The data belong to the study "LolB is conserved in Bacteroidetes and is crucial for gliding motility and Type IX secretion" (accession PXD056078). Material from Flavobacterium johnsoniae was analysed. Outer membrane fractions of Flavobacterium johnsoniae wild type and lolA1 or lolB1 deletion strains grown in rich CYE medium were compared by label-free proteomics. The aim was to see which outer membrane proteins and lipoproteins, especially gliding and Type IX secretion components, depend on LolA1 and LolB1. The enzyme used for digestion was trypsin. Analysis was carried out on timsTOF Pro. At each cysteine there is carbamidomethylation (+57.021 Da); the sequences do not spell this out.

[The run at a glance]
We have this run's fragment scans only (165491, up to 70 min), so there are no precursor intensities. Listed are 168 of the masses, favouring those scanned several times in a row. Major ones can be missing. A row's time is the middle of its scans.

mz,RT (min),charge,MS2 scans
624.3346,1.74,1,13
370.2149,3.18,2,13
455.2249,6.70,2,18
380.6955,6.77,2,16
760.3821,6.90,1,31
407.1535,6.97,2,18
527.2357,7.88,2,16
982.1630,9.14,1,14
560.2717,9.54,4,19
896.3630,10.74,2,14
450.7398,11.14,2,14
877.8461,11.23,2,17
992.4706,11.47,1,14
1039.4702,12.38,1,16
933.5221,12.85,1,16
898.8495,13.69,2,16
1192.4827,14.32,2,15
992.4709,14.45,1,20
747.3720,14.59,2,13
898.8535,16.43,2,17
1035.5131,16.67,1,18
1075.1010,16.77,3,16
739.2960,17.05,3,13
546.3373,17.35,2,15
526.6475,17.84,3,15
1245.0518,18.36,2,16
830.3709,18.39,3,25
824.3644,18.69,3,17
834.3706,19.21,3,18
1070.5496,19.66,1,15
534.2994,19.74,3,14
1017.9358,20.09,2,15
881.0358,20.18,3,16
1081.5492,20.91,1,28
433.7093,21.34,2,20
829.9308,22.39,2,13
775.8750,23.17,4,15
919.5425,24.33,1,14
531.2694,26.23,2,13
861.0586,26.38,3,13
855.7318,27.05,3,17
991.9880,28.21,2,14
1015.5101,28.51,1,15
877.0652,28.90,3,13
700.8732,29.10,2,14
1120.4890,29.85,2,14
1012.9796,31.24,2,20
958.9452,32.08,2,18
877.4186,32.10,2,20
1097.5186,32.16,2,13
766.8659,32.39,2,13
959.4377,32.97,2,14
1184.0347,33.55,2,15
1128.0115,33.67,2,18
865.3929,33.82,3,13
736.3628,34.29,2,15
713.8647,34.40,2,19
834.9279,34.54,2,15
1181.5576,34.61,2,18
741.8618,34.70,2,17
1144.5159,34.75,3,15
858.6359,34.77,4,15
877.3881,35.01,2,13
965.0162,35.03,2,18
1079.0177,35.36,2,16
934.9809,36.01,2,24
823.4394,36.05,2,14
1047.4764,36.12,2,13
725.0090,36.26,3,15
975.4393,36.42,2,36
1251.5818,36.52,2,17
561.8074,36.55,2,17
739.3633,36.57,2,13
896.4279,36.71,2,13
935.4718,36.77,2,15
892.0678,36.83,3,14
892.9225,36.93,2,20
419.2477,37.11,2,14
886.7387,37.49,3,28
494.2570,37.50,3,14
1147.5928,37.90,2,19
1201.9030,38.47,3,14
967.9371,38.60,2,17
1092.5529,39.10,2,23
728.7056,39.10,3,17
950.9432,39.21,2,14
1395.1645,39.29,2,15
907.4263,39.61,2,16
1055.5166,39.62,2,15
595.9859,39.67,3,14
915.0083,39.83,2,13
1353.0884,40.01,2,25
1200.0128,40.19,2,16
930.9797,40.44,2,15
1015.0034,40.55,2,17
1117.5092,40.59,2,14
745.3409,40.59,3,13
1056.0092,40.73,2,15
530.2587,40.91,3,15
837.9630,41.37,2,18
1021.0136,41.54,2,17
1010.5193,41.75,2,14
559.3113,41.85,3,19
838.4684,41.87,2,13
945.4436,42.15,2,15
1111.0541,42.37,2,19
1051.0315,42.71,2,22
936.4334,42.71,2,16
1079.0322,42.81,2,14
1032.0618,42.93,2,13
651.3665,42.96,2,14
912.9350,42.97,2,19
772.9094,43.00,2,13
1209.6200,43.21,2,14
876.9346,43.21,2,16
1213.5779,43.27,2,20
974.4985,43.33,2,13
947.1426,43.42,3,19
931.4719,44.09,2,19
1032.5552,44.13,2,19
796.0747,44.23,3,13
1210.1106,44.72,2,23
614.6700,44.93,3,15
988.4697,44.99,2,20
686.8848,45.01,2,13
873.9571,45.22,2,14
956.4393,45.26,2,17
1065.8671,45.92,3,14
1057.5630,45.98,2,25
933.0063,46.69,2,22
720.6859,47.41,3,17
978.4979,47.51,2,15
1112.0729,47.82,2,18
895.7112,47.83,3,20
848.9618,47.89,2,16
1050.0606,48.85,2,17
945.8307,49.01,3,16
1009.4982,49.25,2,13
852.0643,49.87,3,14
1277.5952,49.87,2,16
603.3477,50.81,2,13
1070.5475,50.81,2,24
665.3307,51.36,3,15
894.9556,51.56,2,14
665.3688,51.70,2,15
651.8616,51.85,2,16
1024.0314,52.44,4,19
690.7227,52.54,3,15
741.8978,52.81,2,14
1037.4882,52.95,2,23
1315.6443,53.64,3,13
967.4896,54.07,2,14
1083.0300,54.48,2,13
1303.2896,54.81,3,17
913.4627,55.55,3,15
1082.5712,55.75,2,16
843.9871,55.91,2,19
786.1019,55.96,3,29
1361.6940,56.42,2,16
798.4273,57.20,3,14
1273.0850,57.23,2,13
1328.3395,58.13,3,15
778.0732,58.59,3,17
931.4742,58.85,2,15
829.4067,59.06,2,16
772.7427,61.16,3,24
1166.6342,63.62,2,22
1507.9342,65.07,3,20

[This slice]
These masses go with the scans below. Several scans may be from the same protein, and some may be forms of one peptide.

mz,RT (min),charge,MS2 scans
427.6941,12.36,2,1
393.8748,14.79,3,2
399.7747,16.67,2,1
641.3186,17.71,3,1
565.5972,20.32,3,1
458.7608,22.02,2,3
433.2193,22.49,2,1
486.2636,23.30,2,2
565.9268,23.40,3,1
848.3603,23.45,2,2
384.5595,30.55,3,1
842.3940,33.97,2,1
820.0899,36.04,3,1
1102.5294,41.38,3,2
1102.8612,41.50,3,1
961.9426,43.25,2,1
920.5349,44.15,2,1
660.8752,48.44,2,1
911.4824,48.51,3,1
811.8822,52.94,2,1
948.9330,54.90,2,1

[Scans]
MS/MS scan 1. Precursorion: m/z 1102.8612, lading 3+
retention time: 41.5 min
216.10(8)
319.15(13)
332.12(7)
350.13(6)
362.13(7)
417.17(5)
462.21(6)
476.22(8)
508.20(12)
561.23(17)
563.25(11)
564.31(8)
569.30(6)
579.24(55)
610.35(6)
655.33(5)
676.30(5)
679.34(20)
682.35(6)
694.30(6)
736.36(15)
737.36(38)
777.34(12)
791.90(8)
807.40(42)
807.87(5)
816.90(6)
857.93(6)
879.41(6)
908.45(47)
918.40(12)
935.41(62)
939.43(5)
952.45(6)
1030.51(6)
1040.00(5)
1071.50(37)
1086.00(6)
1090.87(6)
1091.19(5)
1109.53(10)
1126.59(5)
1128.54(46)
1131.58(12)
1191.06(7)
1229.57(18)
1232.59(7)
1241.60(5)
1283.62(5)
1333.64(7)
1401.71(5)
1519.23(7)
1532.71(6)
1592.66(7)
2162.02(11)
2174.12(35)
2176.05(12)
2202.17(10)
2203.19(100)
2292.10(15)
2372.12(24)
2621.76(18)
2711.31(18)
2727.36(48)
Possible peptides:
#1 GTDYAAPTGTPISTTASGVVETTGYTAGN[Deamidated]GNFVK, 0.98
Source protein: Peptidase subfamily M23B-like protein (Fjoh_0732, A5FM09)
Peak assignments: b5 at 508.20, b6-H2O at 561.23, y5 at 564.31, b6 at 579.24, b7 at 676.30, y6 at 679.34, y7 at 736.36, b8 at 777.34, y8 at 807.40, y17 2+ at 857.93, y9 at 908.45, b10 at 935.41, y10 at 1071.50, y11 at 1128.54, y12 at 1229.57, b13 at 1232.59, b14 at 1333.64, y22 at 2162.02, y24 at 2372.12, y28-NH3 at 2711.31

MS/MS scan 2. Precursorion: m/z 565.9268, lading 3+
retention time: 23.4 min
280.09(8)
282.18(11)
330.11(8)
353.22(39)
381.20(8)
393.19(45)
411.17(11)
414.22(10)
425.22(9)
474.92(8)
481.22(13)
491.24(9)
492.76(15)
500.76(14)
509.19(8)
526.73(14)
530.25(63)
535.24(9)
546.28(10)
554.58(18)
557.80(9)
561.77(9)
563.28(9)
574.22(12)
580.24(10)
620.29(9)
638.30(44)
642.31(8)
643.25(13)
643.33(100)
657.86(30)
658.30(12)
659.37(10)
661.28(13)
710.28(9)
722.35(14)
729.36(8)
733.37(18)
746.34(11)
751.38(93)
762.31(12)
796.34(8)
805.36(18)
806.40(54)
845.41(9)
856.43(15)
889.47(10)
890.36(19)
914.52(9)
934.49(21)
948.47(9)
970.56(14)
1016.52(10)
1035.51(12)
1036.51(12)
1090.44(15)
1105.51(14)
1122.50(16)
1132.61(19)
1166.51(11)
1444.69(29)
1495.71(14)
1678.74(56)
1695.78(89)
Possible peptides:
#1 HN[Deamidated]GTYSTQYLHMSR, 0.98
Source protein: Peptidase subfamily M23B-like protein (Fjoh_0732, A5FM09)
Peak assignments: y3 at 393.19, b4 at 411.17, y4 at 530.25, y9 2+ at 561.77, b5 at 574.22, b6-H2O at 643.25, y5 at 643.33, y12 2+ at 722.35, b7 at 762.31, y6 at 806.40, b8 at 890.36, y8 at 1035.51, y8 iso1 at 1036.51, y9-NH3 at 1105.51, b10 at 1166.51

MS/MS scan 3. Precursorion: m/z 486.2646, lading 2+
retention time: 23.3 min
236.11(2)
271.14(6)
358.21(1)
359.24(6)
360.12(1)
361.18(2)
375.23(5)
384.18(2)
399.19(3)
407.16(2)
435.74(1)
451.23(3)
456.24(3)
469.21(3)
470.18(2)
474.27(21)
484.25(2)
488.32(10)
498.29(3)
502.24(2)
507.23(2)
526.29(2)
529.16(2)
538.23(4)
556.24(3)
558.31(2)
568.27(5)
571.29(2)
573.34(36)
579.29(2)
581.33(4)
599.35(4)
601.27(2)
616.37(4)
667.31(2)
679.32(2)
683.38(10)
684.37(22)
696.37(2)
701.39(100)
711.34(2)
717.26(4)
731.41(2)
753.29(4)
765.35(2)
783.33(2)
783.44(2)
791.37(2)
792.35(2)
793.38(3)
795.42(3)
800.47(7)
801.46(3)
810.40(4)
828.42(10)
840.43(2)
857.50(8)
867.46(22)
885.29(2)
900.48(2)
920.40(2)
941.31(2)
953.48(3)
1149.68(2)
Possible peptides:
#1 NGVQVDALR, 0.99
Source protein: Peptidase subfamily M23B-like protein (Fjoh_0732, A5FM09)
Peak assignments: b3 at 271.14, y3 at 359.24, b4 at 399.19, y4 at 474.27, y5 at 573.34, b7-NH3 at 667.31, y6-H2O at 683.38, y6-NH3 at 684.37, y6 at 701.39, y7-NH3 at 783.44, y7 at 800.47, y8 at 857.50

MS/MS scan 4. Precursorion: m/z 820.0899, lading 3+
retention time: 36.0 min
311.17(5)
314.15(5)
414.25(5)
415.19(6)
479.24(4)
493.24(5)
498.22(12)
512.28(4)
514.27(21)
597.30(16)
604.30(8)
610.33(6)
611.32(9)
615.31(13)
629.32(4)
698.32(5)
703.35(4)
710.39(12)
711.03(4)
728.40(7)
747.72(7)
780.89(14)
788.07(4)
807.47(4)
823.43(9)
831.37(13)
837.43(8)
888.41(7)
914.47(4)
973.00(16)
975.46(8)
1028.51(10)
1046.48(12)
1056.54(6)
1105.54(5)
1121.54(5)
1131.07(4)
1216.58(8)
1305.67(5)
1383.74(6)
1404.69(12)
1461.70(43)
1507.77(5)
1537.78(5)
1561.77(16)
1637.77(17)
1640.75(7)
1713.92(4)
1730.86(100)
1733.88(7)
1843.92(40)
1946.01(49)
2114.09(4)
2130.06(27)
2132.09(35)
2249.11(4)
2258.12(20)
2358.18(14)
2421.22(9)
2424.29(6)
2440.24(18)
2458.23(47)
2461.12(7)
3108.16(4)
Possible peptides:
#1 VTQGQTIGLVGSTGLASGPHVCYR, 0.99
Source protein: Peptidase subfamily M23B-like protein (Fjoh_0732, A5FM09)
Peak assignments: b3-H2O at 311.17, int(QGQ) at 314.15, int(TQGQ) at 415.19, y3 at 498.22, b5 at 514.27, b6-H2O at 597.30, b6 at 615.31, b7-H2O at 710.39, b7 at 728.40, y15 2+ at 780.89, y16 2+ at 837.43, y7 at 888.41, y19 2+ at 973.00, y8 at 975.46, y20-NH3 2+ at 1028.51, y9 at 1046.48, y21-H2O 2+ at 1056.54, y11 at 1216.58, y13 at 1404.69, y14 at 1461.70, y17 at 1730.86, y18 at 1843.92, y21 at 2130.06, y22 at 2258.12

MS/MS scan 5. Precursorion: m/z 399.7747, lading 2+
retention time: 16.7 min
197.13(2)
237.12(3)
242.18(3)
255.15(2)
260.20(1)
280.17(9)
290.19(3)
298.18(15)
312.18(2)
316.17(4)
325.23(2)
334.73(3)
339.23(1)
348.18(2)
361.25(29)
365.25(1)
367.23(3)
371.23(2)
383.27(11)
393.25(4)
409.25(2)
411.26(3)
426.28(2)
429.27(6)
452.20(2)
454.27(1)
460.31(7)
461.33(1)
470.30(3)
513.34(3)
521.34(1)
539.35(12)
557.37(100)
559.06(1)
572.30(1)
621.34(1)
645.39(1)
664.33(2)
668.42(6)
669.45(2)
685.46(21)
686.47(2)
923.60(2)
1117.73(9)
Possible peptides:
#1 IKPVTLK, 0.99
Source protein: Peptidase subfamily M23B-like protein (Fjoh_0732, A5FM09)
Peak assignments: int(PV) at 197.13, b2 at 242.18, y2 at 260.20, y6-NH3 2+ at 334.73, b3 at 339.23, y3 at 361.25, int(PVTL) at 411.26, y4 at 460.31, b5-H2O at 521.34, b5 at 539.35, y5 at 557.37, y6-NH3 at 668.42, y6 at 685.46

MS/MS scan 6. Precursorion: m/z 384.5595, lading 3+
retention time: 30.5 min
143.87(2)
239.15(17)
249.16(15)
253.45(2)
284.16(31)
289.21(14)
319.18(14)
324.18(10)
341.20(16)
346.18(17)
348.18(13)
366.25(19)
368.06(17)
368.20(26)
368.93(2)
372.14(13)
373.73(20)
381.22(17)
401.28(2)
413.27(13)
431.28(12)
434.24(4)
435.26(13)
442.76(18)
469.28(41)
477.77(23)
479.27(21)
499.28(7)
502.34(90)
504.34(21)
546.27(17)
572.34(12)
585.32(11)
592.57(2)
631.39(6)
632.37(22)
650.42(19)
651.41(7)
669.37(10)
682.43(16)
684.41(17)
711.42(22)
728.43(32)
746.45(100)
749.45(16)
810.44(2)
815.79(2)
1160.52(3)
Possible peptides:
#1 YNKPFTLLR, 0.80
Source protein: Peptidase subfamily M23B-like protein (Fjoh_0732, A5FM09), if the peptide is right
Peak assignments: y6 2+ at 373.73, y3 at 401.28, y4 at 502.34, int(PFTLL) at 572.34, y5-H2O at 631.39, y5-NH3 at 632.37, y6-H2O at 728.43, y6 at 746.45

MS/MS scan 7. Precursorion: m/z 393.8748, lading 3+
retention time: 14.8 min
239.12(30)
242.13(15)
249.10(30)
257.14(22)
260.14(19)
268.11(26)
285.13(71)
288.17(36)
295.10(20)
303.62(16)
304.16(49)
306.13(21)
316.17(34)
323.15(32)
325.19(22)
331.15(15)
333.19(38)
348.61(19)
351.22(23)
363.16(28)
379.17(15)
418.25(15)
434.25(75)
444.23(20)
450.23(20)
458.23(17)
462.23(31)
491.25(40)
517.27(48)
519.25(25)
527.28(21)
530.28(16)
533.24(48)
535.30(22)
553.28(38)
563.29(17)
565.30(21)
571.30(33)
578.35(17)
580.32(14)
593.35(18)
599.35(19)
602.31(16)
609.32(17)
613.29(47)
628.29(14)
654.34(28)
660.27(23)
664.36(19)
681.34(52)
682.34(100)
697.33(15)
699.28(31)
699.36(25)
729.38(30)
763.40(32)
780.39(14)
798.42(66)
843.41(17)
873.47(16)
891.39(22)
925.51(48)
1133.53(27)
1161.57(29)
Possible peptides:
#1 FHPVQHTWK, 0.99
Source protein: Peptidase subfamily M23B-like protein (Fjoh_0732, A5FM09)
Peak assignments: a2 at 257.14, b2 at 285.13, y2-NH3 at 316.17, int(PVQ) at 325.19, y2 at 333.19, y3 at 434.25, y4-H2O at 553.28, int(PVQHT) at 563.29, y4 at 571.30, b5 at 609.32, y5-H2O at 681.34, y5-NH3 at 682.34, y5 at 699.36, y6 at 798.42

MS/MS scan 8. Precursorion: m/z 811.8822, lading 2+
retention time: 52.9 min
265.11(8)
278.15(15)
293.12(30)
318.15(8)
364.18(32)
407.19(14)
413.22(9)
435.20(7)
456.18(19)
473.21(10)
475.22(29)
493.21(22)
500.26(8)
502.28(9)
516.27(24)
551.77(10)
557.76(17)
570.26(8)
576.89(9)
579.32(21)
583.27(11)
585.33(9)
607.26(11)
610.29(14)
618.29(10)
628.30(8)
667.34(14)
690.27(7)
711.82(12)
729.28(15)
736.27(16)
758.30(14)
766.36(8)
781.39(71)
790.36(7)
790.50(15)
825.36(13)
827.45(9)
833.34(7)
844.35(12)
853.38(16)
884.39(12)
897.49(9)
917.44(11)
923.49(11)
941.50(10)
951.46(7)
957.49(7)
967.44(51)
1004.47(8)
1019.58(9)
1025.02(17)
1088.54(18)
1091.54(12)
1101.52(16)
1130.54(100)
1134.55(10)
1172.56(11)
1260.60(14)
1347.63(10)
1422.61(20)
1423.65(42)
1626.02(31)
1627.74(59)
Possible peptides:
#1 SIYEYWNFIEMK, 0.99
Source protein: Uncharacterized protein (Fjoh_0916, A5FLH5)
Peak assignments: y2 at 278.15, b3 at 364.18, y3 at 407.19, int(YEY) at 456.18, b4-H2O at 475.22, y4-H2O at 502.28, y5 at 667.34, y10 2+ at 711.82, y6 at 781.39, y8 at 1130.54, y10 at 1422.61

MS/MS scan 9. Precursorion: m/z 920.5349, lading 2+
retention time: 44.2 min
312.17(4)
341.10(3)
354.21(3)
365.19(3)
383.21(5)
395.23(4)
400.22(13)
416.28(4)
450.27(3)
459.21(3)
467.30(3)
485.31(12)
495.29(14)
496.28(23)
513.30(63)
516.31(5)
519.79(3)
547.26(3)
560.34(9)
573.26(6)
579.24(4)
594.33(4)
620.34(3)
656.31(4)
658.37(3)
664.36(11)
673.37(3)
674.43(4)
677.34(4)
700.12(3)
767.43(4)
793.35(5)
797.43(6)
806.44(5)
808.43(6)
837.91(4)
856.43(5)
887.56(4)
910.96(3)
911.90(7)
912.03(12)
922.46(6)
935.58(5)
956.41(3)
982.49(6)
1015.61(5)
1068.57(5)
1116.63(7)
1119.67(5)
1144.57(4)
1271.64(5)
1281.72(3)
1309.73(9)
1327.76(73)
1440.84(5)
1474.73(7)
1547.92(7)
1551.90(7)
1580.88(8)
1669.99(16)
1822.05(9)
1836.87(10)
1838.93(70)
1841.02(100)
Possible peptides:
#1 GLTQIPNTQITLSGGVLK, 0.90
Source protein: RagB/SusD domain protein (Fjoh_0781, A5FLV9)
Peak assignments: b4 at 400.22, y4 at 416.28, a5 at 485.31, b5-H2O at 495.29, b5-NH3 at 496.28, b5 at 513.30, y6 at 560.34, b8-NH3 at 808.43, y9 at 887.56, parent-NH3 2+ at 912.03, y10 at 1015.61, y13-H2O at 1309.73, y13 at 1327.76, y14 at 1440.84, y15-NH3 at 1551.90, b16 at 1580.88

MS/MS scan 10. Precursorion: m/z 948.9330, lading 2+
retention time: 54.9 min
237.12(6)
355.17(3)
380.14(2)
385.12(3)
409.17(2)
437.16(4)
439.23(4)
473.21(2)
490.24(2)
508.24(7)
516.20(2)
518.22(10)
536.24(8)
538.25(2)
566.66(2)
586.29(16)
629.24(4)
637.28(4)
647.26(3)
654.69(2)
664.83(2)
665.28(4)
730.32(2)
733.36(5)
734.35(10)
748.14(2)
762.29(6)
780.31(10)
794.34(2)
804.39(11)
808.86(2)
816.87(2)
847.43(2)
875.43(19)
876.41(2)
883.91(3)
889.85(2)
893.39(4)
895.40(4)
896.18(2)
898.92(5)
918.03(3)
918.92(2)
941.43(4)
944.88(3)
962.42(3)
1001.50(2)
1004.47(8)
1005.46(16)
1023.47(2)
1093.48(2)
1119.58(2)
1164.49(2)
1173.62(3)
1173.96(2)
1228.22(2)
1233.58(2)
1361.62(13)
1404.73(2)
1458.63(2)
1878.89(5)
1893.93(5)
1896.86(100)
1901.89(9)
Possible peptides:
#1 TYDGVEDLEAAFFEYK, 0.99
Source protein: Peptidase subfamily M23B-like protein (Fjoh_0732, A5FM09)
Peak assignments: a2 at 237.12, b3 at 380.14, a4 at 409.17, b4 at 437.16, y3 at 439.23, a5 at 508.24, b5-H2O at 518.22, b5 at 536.24, y4 at 586.29, a6 at 637.28, b6-H2O at 647.26, b6 at 665.28, y5 at 733.36, b7-H2O at 762.29, b7 at 780.31, y6 at 804.39, y14 2+ at 816.87, y7 at 875.43, b8 at 893.39, y8 at 1004.47, b10 at 1093.48, b11 at 1164.49, y11 at 1361.62, b13 at 1458.63, parent at 1896.86

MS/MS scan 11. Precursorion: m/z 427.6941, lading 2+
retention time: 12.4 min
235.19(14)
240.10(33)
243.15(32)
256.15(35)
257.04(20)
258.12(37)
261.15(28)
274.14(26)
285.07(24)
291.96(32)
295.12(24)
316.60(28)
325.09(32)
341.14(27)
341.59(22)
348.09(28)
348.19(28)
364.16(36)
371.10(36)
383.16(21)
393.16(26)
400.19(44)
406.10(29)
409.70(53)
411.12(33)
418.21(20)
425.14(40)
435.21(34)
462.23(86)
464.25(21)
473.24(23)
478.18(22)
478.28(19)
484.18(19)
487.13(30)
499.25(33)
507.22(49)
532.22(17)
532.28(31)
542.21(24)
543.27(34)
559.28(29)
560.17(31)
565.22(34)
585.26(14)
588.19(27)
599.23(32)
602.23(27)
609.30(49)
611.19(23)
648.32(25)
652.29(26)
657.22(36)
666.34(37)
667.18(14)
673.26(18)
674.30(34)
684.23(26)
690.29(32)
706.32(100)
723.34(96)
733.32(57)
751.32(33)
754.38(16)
Possible peptides:
#1 MNFNSNK, 0.98
Source protein: Sensor histidine kinase (BKM63_11260, A0A1J7CKW2)
Peak assignments: y3 at 348.19, b3 at 393.16, y4 at 462.23, y5 at 609.30, y6-NH3 at 706.32, y6 at 723.34

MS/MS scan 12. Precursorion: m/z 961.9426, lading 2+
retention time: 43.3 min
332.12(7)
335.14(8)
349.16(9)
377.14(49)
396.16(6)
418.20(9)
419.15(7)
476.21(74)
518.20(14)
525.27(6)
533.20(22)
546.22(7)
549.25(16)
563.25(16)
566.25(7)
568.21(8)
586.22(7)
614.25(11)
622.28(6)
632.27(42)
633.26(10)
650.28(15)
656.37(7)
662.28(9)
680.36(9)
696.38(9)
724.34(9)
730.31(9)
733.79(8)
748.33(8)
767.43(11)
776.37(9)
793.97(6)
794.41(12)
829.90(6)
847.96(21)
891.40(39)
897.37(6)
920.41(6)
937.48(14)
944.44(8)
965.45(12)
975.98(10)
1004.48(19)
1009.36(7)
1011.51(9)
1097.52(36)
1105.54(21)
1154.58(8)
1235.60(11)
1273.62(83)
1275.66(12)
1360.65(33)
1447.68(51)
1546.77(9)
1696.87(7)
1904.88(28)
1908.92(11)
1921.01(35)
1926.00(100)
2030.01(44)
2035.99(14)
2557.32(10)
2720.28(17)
Possible peptides:
#1 DNFVSSPATIDNIMNER, 0.99
Source protein: RagB/SusD domain protein (Fjoh_0781, A5FLV9)
Peak assignments: b3 at 377.14, y3 at 418.20, b4 at 476.21, b5-NH3 at 546.22, y4 at 549.25, b5 at 563.25, a6 at 622.28, b6-H2O at 632.27, b6-NH3 at 633.26, b6 at 650.28, y13 2+ at 724.34, b7-NH3 at 730.31, y6 at 776.37, y7 at 891.40, y8 at 1004.48, y9 at 1105.54, y11 at 1273.62, y12 at 1360.65, y13 at 1447.68, y14 at 1546.77

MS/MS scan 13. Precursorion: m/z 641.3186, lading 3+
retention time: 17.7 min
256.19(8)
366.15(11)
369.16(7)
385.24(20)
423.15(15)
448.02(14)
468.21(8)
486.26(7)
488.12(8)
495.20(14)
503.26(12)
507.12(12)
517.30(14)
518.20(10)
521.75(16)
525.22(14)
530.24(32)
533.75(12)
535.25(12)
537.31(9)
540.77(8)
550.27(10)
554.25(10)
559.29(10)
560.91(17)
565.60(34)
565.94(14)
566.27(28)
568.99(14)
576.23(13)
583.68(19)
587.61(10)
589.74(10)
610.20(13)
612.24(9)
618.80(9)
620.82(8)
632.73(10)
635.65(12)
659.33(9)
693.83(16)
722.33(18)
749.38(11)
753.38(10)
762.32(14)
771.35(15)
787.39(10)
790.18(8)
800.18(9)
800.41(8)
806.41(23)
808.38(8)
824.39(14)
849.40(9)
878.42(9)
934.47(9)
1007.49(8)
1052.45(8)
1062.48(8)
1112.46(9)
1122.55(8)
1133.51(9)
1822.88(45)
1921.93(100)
Possible peptides:
#1 VKHNGTYSTQYLHMSR, 0.90
Source protein: Peptidase subfamily M23B-like protein (Fjoh_0732, A5FM09)
Peak assignments: b10-NH3 2+ at 550.27, y14 3+ at 565.60, parent-NH3 3+ at 635.65, y11 2+ at 693.83, b7 at 800.41, y6 at 806.41, y7 at 934.47, y9 at 1122.55, y15 at 1822.88

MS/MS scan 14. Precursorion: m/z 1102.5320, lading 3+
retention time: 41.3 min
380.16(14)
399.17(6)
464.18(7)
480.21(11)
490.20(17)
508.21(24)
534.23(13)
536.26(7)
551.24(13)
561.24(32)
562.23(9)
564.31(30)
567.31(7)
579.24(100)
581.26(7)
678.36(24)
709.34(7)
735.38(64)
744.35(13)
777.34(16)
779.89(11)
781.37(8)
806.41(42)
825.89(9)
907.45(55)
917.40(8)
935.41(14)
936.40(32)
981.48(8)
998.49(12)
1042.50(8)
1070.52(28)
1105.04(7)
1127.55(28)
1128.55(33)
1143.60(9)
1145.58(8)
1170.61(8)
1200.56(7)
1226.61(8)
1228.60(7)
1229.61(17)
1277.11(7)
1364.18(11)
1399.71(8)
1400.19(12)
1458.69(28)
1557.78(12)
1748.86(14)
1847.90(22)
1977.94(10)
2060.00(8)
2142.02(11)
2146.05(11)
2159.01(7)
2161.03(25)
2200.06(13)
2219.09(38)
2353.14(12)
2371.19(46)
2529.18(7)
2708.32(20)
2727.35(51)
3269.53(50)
Compared with scan 1, this peptide measures about 0.99 Da lighter. Shared peaks include scan 1's b5, b6, b8, b10 and y5. Moved by the same mass: scan 1's y6 to 678.36, y7 to 735.38, y8 to 806.41, y9 to 907.45, y10 to 1070.52.
Possible peptides:
#1 GTDYAAPTGTPISTTASGVVETTGYTAGNGNFVK, 0.90
Source protein: Peptidase subfamily M23B-like protein (Fjoh_0732, A5FM09)
Peak assignments: a5 at 480.21, b5-H2O at 490.20, b5 at 508.21, b6-H2O at 561.24, y5 at 564.31, b6 at 579.24, y6 at 678.36, y7 at 735.38, b8 at 777.34, y8 at 806.41, y9 at 907.45, b10-H2O at 917.40, b10 at 935.41, y10 at 1070.52, y11 at 1127.55, y23-H2O 2+ at 1128.55, y12 at 1228.60, y28 2+ at 1364.18, y29 2+ at 1399.71, y14 at 1458.69, y15 at 1557.78, b19 at 1748.86, b20 at 1847.90, b22-H2O at 2060.00, y22 at 2161.03, y24-H2O at 2353.14, y24 at 2371.19, y28 at 2727.35

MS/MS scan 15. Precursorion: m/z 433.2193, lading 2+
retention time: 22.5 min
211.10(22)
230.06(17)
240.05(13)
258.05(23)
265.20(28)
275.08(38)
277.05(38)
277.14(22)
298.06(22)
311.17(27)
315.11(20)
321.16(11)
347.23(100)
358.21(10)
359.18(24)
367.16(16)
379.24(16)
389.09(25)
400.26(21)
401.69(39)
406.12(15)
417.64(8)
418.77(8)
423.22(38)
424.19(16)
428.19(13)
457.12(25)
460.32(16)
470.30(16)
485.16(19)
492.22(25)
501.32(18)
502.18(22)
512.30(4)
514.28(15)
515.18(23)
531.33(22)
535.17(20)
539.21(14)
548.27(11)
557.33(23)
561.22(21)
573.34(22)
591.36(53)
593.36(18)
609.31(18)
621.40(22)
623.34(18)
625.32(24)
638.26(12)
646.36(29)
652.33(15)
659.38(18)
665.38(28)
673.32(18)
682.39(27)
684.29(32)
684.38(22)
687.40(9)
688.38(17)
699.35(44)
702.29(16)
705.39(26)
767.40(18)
Possible peptides:
#1 CNMLLSK, 0.90
Source protein: RagB/SusD domain protein (Fjoh_0781, A5FLV9)
Peak assignments: b2 at 275.08, y3 at 347.23, int(MLL) at 358.21, int(NML) at 359.18, b3-NH3 at 389.09, b3 at 406.12, b4-NH3 at 502.18, y5-H2O at 573.34, y5 at 591.36, y6-H2O at 687.40, y6-NH3 at 688.38, b6-NH3 at 702.29, y6 at 705.39

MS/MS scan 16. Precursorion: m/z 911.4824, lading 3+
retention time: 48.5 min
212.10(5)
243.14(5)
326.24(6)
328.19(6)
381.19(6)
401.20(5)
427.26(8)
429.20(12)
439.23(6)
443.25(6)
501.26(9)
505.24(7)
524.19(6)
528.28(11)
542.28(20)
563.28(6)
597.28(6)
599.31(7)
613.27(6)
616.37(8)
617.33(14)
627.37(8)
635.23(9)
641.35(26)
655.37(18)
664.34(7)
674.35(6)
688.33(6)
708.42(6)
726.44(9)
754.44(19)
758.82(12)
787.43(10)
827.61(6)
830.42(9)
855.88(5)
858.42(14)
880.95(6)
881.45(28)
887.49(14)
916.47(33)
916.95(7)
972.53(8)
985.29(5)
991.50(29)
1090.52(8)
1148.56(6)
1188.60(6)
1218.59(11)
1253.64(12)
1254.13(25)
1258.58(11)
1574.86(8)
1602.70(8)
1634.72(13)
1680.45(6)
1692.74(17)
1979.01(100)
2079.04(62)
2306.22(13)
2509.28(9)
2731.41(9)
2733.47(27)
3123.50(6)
Possible peptides:
#1 LIAEDLVFASTNLPTEAYNVKPNGR, 0.90
Source protein: RagB/SusD domain protein (Fjoh_0781, A5FLV9)
Peak assignments: int(DLV) at 328.19, b4 at 427.26, int(IAED) at 429.20, y9-NH3 2+ at 501.26, b5 at 542.28, a6 at 627.37, b6 at 655.37, y12-H2O 2+ at 664.34, a7 at 726.44, b7 at 754.44, y16 2+ at 880.95, y17 2+ at 916.47, b9 at 972.53, y23 2+ at 1253.64, y23 2+ iso1 at 1254.13, y18 at 1979.01, y21 at 2306.22

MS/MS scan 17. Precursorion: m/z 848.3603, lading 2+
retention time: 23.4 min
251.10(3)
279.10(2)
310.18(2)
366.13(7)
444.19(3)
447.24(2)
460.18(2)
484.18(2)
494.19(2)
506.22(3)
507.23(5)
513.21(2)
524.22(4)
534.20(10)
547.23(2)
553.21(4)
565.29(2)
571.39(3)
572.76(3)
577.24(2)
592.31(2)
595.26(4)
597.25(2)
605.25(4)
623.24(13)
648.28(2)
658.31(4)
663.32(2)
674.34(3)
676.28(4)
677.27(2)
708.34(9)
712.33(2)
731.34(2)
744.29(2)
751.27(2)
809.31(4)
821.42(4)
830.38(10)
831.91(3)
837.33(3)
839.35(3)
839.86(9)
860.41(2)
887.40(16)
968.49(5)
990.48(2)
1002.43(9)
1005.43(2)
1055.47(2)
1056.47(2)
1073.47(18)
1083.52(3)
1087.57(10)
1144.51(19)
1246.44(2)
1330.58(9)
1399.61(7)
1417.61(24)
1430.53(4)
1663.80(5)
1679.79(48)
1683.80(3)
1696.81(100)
Possible peptides:
#1 DYSWAADGGDNPHYK, 0.99
Source protein: Uncharacterized protein (Fjoh_0916, A5FLH5)
Peak assignments: a2 at 251.10, b2 at 279.10, y2 at 310.18, b3 at 366.13, int(WAAD) at 444.19, y3 at 447.24, b4-H2O at 534.20, y11 2+ at 572.76, b5 at 623.24, b6-H2O at 676.28, b7 at 809.31, y7 at 830.38, parent-H2O 2+ at 839.35, y8 at 887.40, y9 at 1002.43, y10-H2O at 1055.47, y10-H2O iso1 at 1056.47, y10 at 1073.47, y11 at 1144.51, y12 at 1330.58, y13-H2O at 1399.61, y13 at 1417.61

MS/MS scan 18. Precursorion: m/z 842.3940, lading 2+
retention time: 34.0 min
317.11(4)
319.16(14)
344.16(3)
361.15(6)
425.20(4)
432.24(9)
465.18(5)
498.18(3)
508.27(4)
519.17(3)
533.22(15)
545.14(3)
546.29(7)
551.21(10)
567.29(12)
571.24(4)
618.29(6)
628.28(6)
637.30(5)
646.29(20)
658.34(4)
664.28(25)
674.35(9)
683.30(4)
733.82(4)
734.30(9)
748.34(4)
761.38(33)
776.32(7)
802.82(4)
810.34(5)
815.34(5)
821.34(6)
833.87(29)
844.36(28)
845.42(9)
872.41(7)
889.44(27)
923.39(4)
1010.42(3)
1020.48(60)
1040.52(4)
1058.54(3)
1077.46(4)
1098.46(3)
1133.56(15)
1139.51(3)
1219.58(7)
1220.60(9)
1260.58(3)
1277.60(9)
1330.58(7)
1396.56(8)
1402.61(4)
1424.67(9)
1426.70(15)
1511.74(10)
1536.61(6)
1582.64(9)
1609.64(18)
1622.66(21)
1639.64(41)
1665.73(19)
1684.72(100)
Possible peptides:
#1 GDSFGSIMQSQNIGDK, 0.99
Source protein: Peptidase subfamily M23B-like protein (Fjoh_0732, A5FM09)
Peak assignments: y3 at 319.16, int(QSQ) at 344.16, y4 at 432.24, y5 at 546.29, b6 at 551.21, y10 2+ at 567.29, b7-H2O at 646.29, b7 at 664.28, y6 at 674.35, y7 at 761.38, parent-NH3 2+ at 833.87, y8-NH3 at 872.41, y8 at 889.44, b9 at 923.39, b10 at 1010.42, y9 at 1020.48, y10 at 1133.56, y11 at 1220.60, y12-NH3 at 1260.58, y12 at 1277.60, y13 at 1424.67, y14 at 1511.74

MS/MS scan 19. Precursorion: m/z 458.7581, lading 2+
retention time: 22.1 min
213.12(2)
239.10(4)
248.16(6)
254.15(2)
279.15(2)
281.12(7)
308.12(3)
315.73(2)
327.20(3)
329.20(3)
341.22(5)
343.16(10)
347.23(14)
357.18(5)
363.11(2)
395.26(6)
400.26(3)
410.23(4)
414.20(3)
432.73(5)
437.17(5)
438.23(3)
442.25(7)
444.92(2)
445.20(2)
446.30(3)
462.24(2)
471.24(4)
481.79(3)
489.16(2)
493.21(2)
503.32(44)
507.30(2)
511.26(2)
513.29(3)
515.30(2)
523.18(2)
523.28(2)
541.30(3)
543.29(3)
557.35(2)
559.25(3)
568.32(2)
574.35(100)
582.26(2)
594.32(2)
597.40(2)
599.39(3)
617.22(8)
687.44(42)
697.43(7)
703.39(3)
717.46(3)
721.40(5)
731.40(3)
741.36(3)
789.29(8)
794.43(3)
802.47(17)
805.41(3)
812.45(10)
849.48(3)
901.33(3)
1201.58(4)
Possible peptides:
#1 NDLAGVVTK, 0.99
Source protein: RagB/SusD domain protein (Fjoh_0781, A5FLV9)
Peak assignments: y2 at 248.16, int(LAGV) at 341.22, b3 at 343.16, y3 at 347.23, b4 at 414.20, y4 at 446.30, y5 at 503.32, y6 at 574.35, y7 at 687.44, y8 at 802.47

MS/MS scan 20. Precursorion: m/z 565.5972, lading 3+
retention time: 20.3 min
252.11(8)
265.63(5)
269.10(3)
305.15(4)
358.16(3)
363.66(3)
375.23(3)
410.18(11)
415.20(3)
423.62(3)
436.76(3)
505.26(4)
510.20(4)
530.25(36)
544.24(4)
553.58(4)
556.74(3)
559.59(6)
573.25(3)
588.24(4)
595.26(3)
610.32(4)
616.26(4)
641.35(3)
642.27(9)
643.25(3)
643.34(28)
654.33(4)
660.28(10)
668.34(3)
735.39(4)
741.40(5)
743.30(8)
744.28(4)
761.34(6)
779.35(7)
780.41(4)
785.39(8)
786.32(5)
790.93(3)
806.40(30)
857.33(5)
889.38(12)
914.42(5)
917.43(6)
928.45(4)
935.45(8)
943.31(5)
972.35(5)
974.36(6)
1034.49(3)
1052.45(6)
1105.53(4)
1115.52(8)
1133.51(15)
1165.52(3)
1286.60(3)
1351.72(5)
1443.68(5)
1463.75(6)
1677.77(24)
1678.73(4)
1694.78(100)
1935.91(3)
Relative to scan 2, the neutral mass is about 0.99 Da lighter. Shared peaks include that scan's y4, y5 and y6. Moved by the same mass: scan 2's b4 to 410.18, b7 to 761.34, b8 to 889.38, b10 to 1165.52.
Possible peptides:
#1 HNGTYSTQYLHMSR, 0.99
Source protein: Peptidase subfamily M23B-like protein (Fjoh_0732, A5FM09)
Peak assignments: b2 at 252.11, y4 2+ at 265.63, b4 at 410.18, y4 at 530.25, parent-H2O 3+ at 559.59, b5 at 573.25, b6-H2O at 642.27, b6-NH3 at 643.25, y5 at 643.34, b6 at 660.28, b7-H2O at 743.30, b7 at 761.34, y13 2+ at 779.35, y6 at 806.40, b8 at 889.38, y7-NH3 at 917.43, b9 at 1052.45, b10 at 1165.52, y12 at 1443.68, parent at 1694.78

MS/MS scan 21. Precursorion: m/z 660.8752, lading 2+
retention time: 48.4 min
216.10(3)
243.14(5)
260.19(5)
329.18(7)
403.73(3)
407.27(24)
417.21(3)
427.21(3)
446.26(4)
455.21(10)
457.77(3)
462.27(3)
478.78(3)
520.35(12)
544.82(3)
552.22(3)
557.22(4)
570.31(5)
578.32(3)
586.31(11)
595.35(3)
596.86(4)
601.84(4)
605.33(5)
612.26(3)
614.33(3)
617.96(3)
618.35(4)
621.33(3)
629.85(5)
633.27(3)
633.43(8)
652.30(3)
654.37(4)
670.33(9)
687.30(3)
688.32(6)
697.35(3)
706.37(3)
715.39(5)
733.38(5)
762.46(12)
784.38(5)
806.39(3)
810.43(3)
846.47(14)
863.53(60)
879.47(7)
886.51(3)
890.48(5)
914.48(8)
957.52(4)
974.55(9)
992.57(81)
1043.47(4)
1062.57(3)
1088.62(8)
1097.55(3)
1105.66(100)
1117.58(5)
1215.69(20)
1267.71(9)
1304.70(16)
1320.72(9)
Possible peptides:
#1 SQLETELLFLK, 0.99
Source protein: Sensor histidine kinase (BKM63_11260, A0A1J7CKW2)
Peak assignments: b2 at 216.10, y2 at 260.19, b3 at 329.18, y3 at 407.27, y4 at 520.35, y9-NH3 2+ at 544.82, y5 at 633.43, b6 at 688.32, b7-NH3 at 784.38, y7 at 863.53, b8 at 914.48, y8-H2O at 974.55, y8 at 992.57, y9-NH3 at 1088.62, y9 at 1105.66, y10-H2O at 1215.69

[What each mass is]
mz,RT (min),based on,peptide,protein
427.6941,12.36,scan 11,MNFNSNK,Sensor histidine kinase (A0A1J7CKW2)
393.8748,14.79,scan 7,FHPVQHTWK,Peptidase subfamily M23B-like protein (A5FM09)
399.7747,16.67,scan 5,IKPVTLK,Peptidase subfamily M23B-like protein (A5FM09)
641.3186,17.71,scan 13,VKHNGTYSTQYLHMSR,Peptidase subfamily M23B-like protein (A5FM09)
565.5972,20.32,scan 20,HNGTYSTQYLHMSR,Peptidase subfamily M23B-like protein (A5FM09)
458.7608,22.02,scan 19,NDLAGVVTK,RagB/SusD domain protein (A5FLV9)
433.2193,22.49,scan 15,CNMLLSK,RagB/SusD domain protein (A5FLV9)
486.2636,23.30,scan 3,NGVQVDALR,Peptidase subfamily M23B-like protein (A5FM09)
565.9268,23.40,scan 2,HN[Deamidated]GTYSTQYLHMSR,Peptidase subfamily M23B-like protein (A5FM09)
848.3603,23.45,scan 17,DYSWAADGGDNPHYK,Uncharacterized protein (A5FLH5)
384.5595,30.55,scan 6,YNKPFTLLR (uncertain),"Peptidase subfamily M23B-like protein (A5FM09), if the peptide is right"
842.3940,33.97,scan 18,GDSFGSIMQSQNIGDK,Peptidase subfamily M23B-like protein (A5FM09)
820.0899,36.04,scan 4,VTQGQTIGLVGSTGLASGPHVCYR,Peptidase subfamily M23B-like protein (A5FM09)
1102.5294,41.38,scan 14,GTDYAAPTGTPISTTASGVVETTGYTAGNGNFVK,Peptidase subfamily M23B-like protein (A5FM09)
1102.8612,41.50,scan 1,GTDYAAPTGTPISTTASGVVETTGYTAGN[Deamidated]GNFVK,Peptidase subfamily M23B-like protein (A5FM09)
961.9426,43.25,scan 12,DNFVSSPATIDNIMNER,RagB/SusD domain protein (A5FLV9)
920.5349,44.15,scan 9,GLTQIPNTQITLSGGVLK,RagB/SusD domain protein (A5FLV9)
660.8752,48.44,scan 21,SQLETELLFLK,Sensor histidine kinase (A0A1J7CKW2)
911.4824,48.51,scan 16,LIAEDLVFASTNLPTEAYNVKPNGR,RagB/SusD domain protein (A5FLV9)
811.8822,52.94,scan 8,SIYEYWNFIEMK,Uncharacterized protein (A5FLH5)
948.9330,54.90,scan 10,TYDGVEDLEAAFFEYK,Peptidase subfamily M23B-like protein (A5FM09)

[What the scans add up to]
- Scans 1, 2, 3, 4, 5, 7, 10, 13, 14, 18 and 20: 9 peptides of Peptidase subfamily M23B-like protein (Fjoh_0732, A5FM09). These scans cover residues 55-70, 134-140, 201-216, 267-275, 279-328, 337-360 and 364-372 of its 406 residues. Scan 6 may belong here too.
- Scans 8 and 17: 2 peptides of Uncharacterized protein (Fjoh_0916, A5FLH5). These scans cover residues 12-26 and 86-97 of its 101 residues.
- Scans 9, 12, 15, 16 and 19: 5 peptides of RagB/SusD domain protein (Fjoh_0781, A5FLV9). These scans cover residues 125-131, 191-215, 239-247, 440-456 and 509-526 of its 531 residues.
- Scans 11 and 21: 2 peptides of Sensor histidine kinase (BKM63_11260, A0A1J7CKW2). These scans cover residues 1-7 and 155-165 of its 352 residues.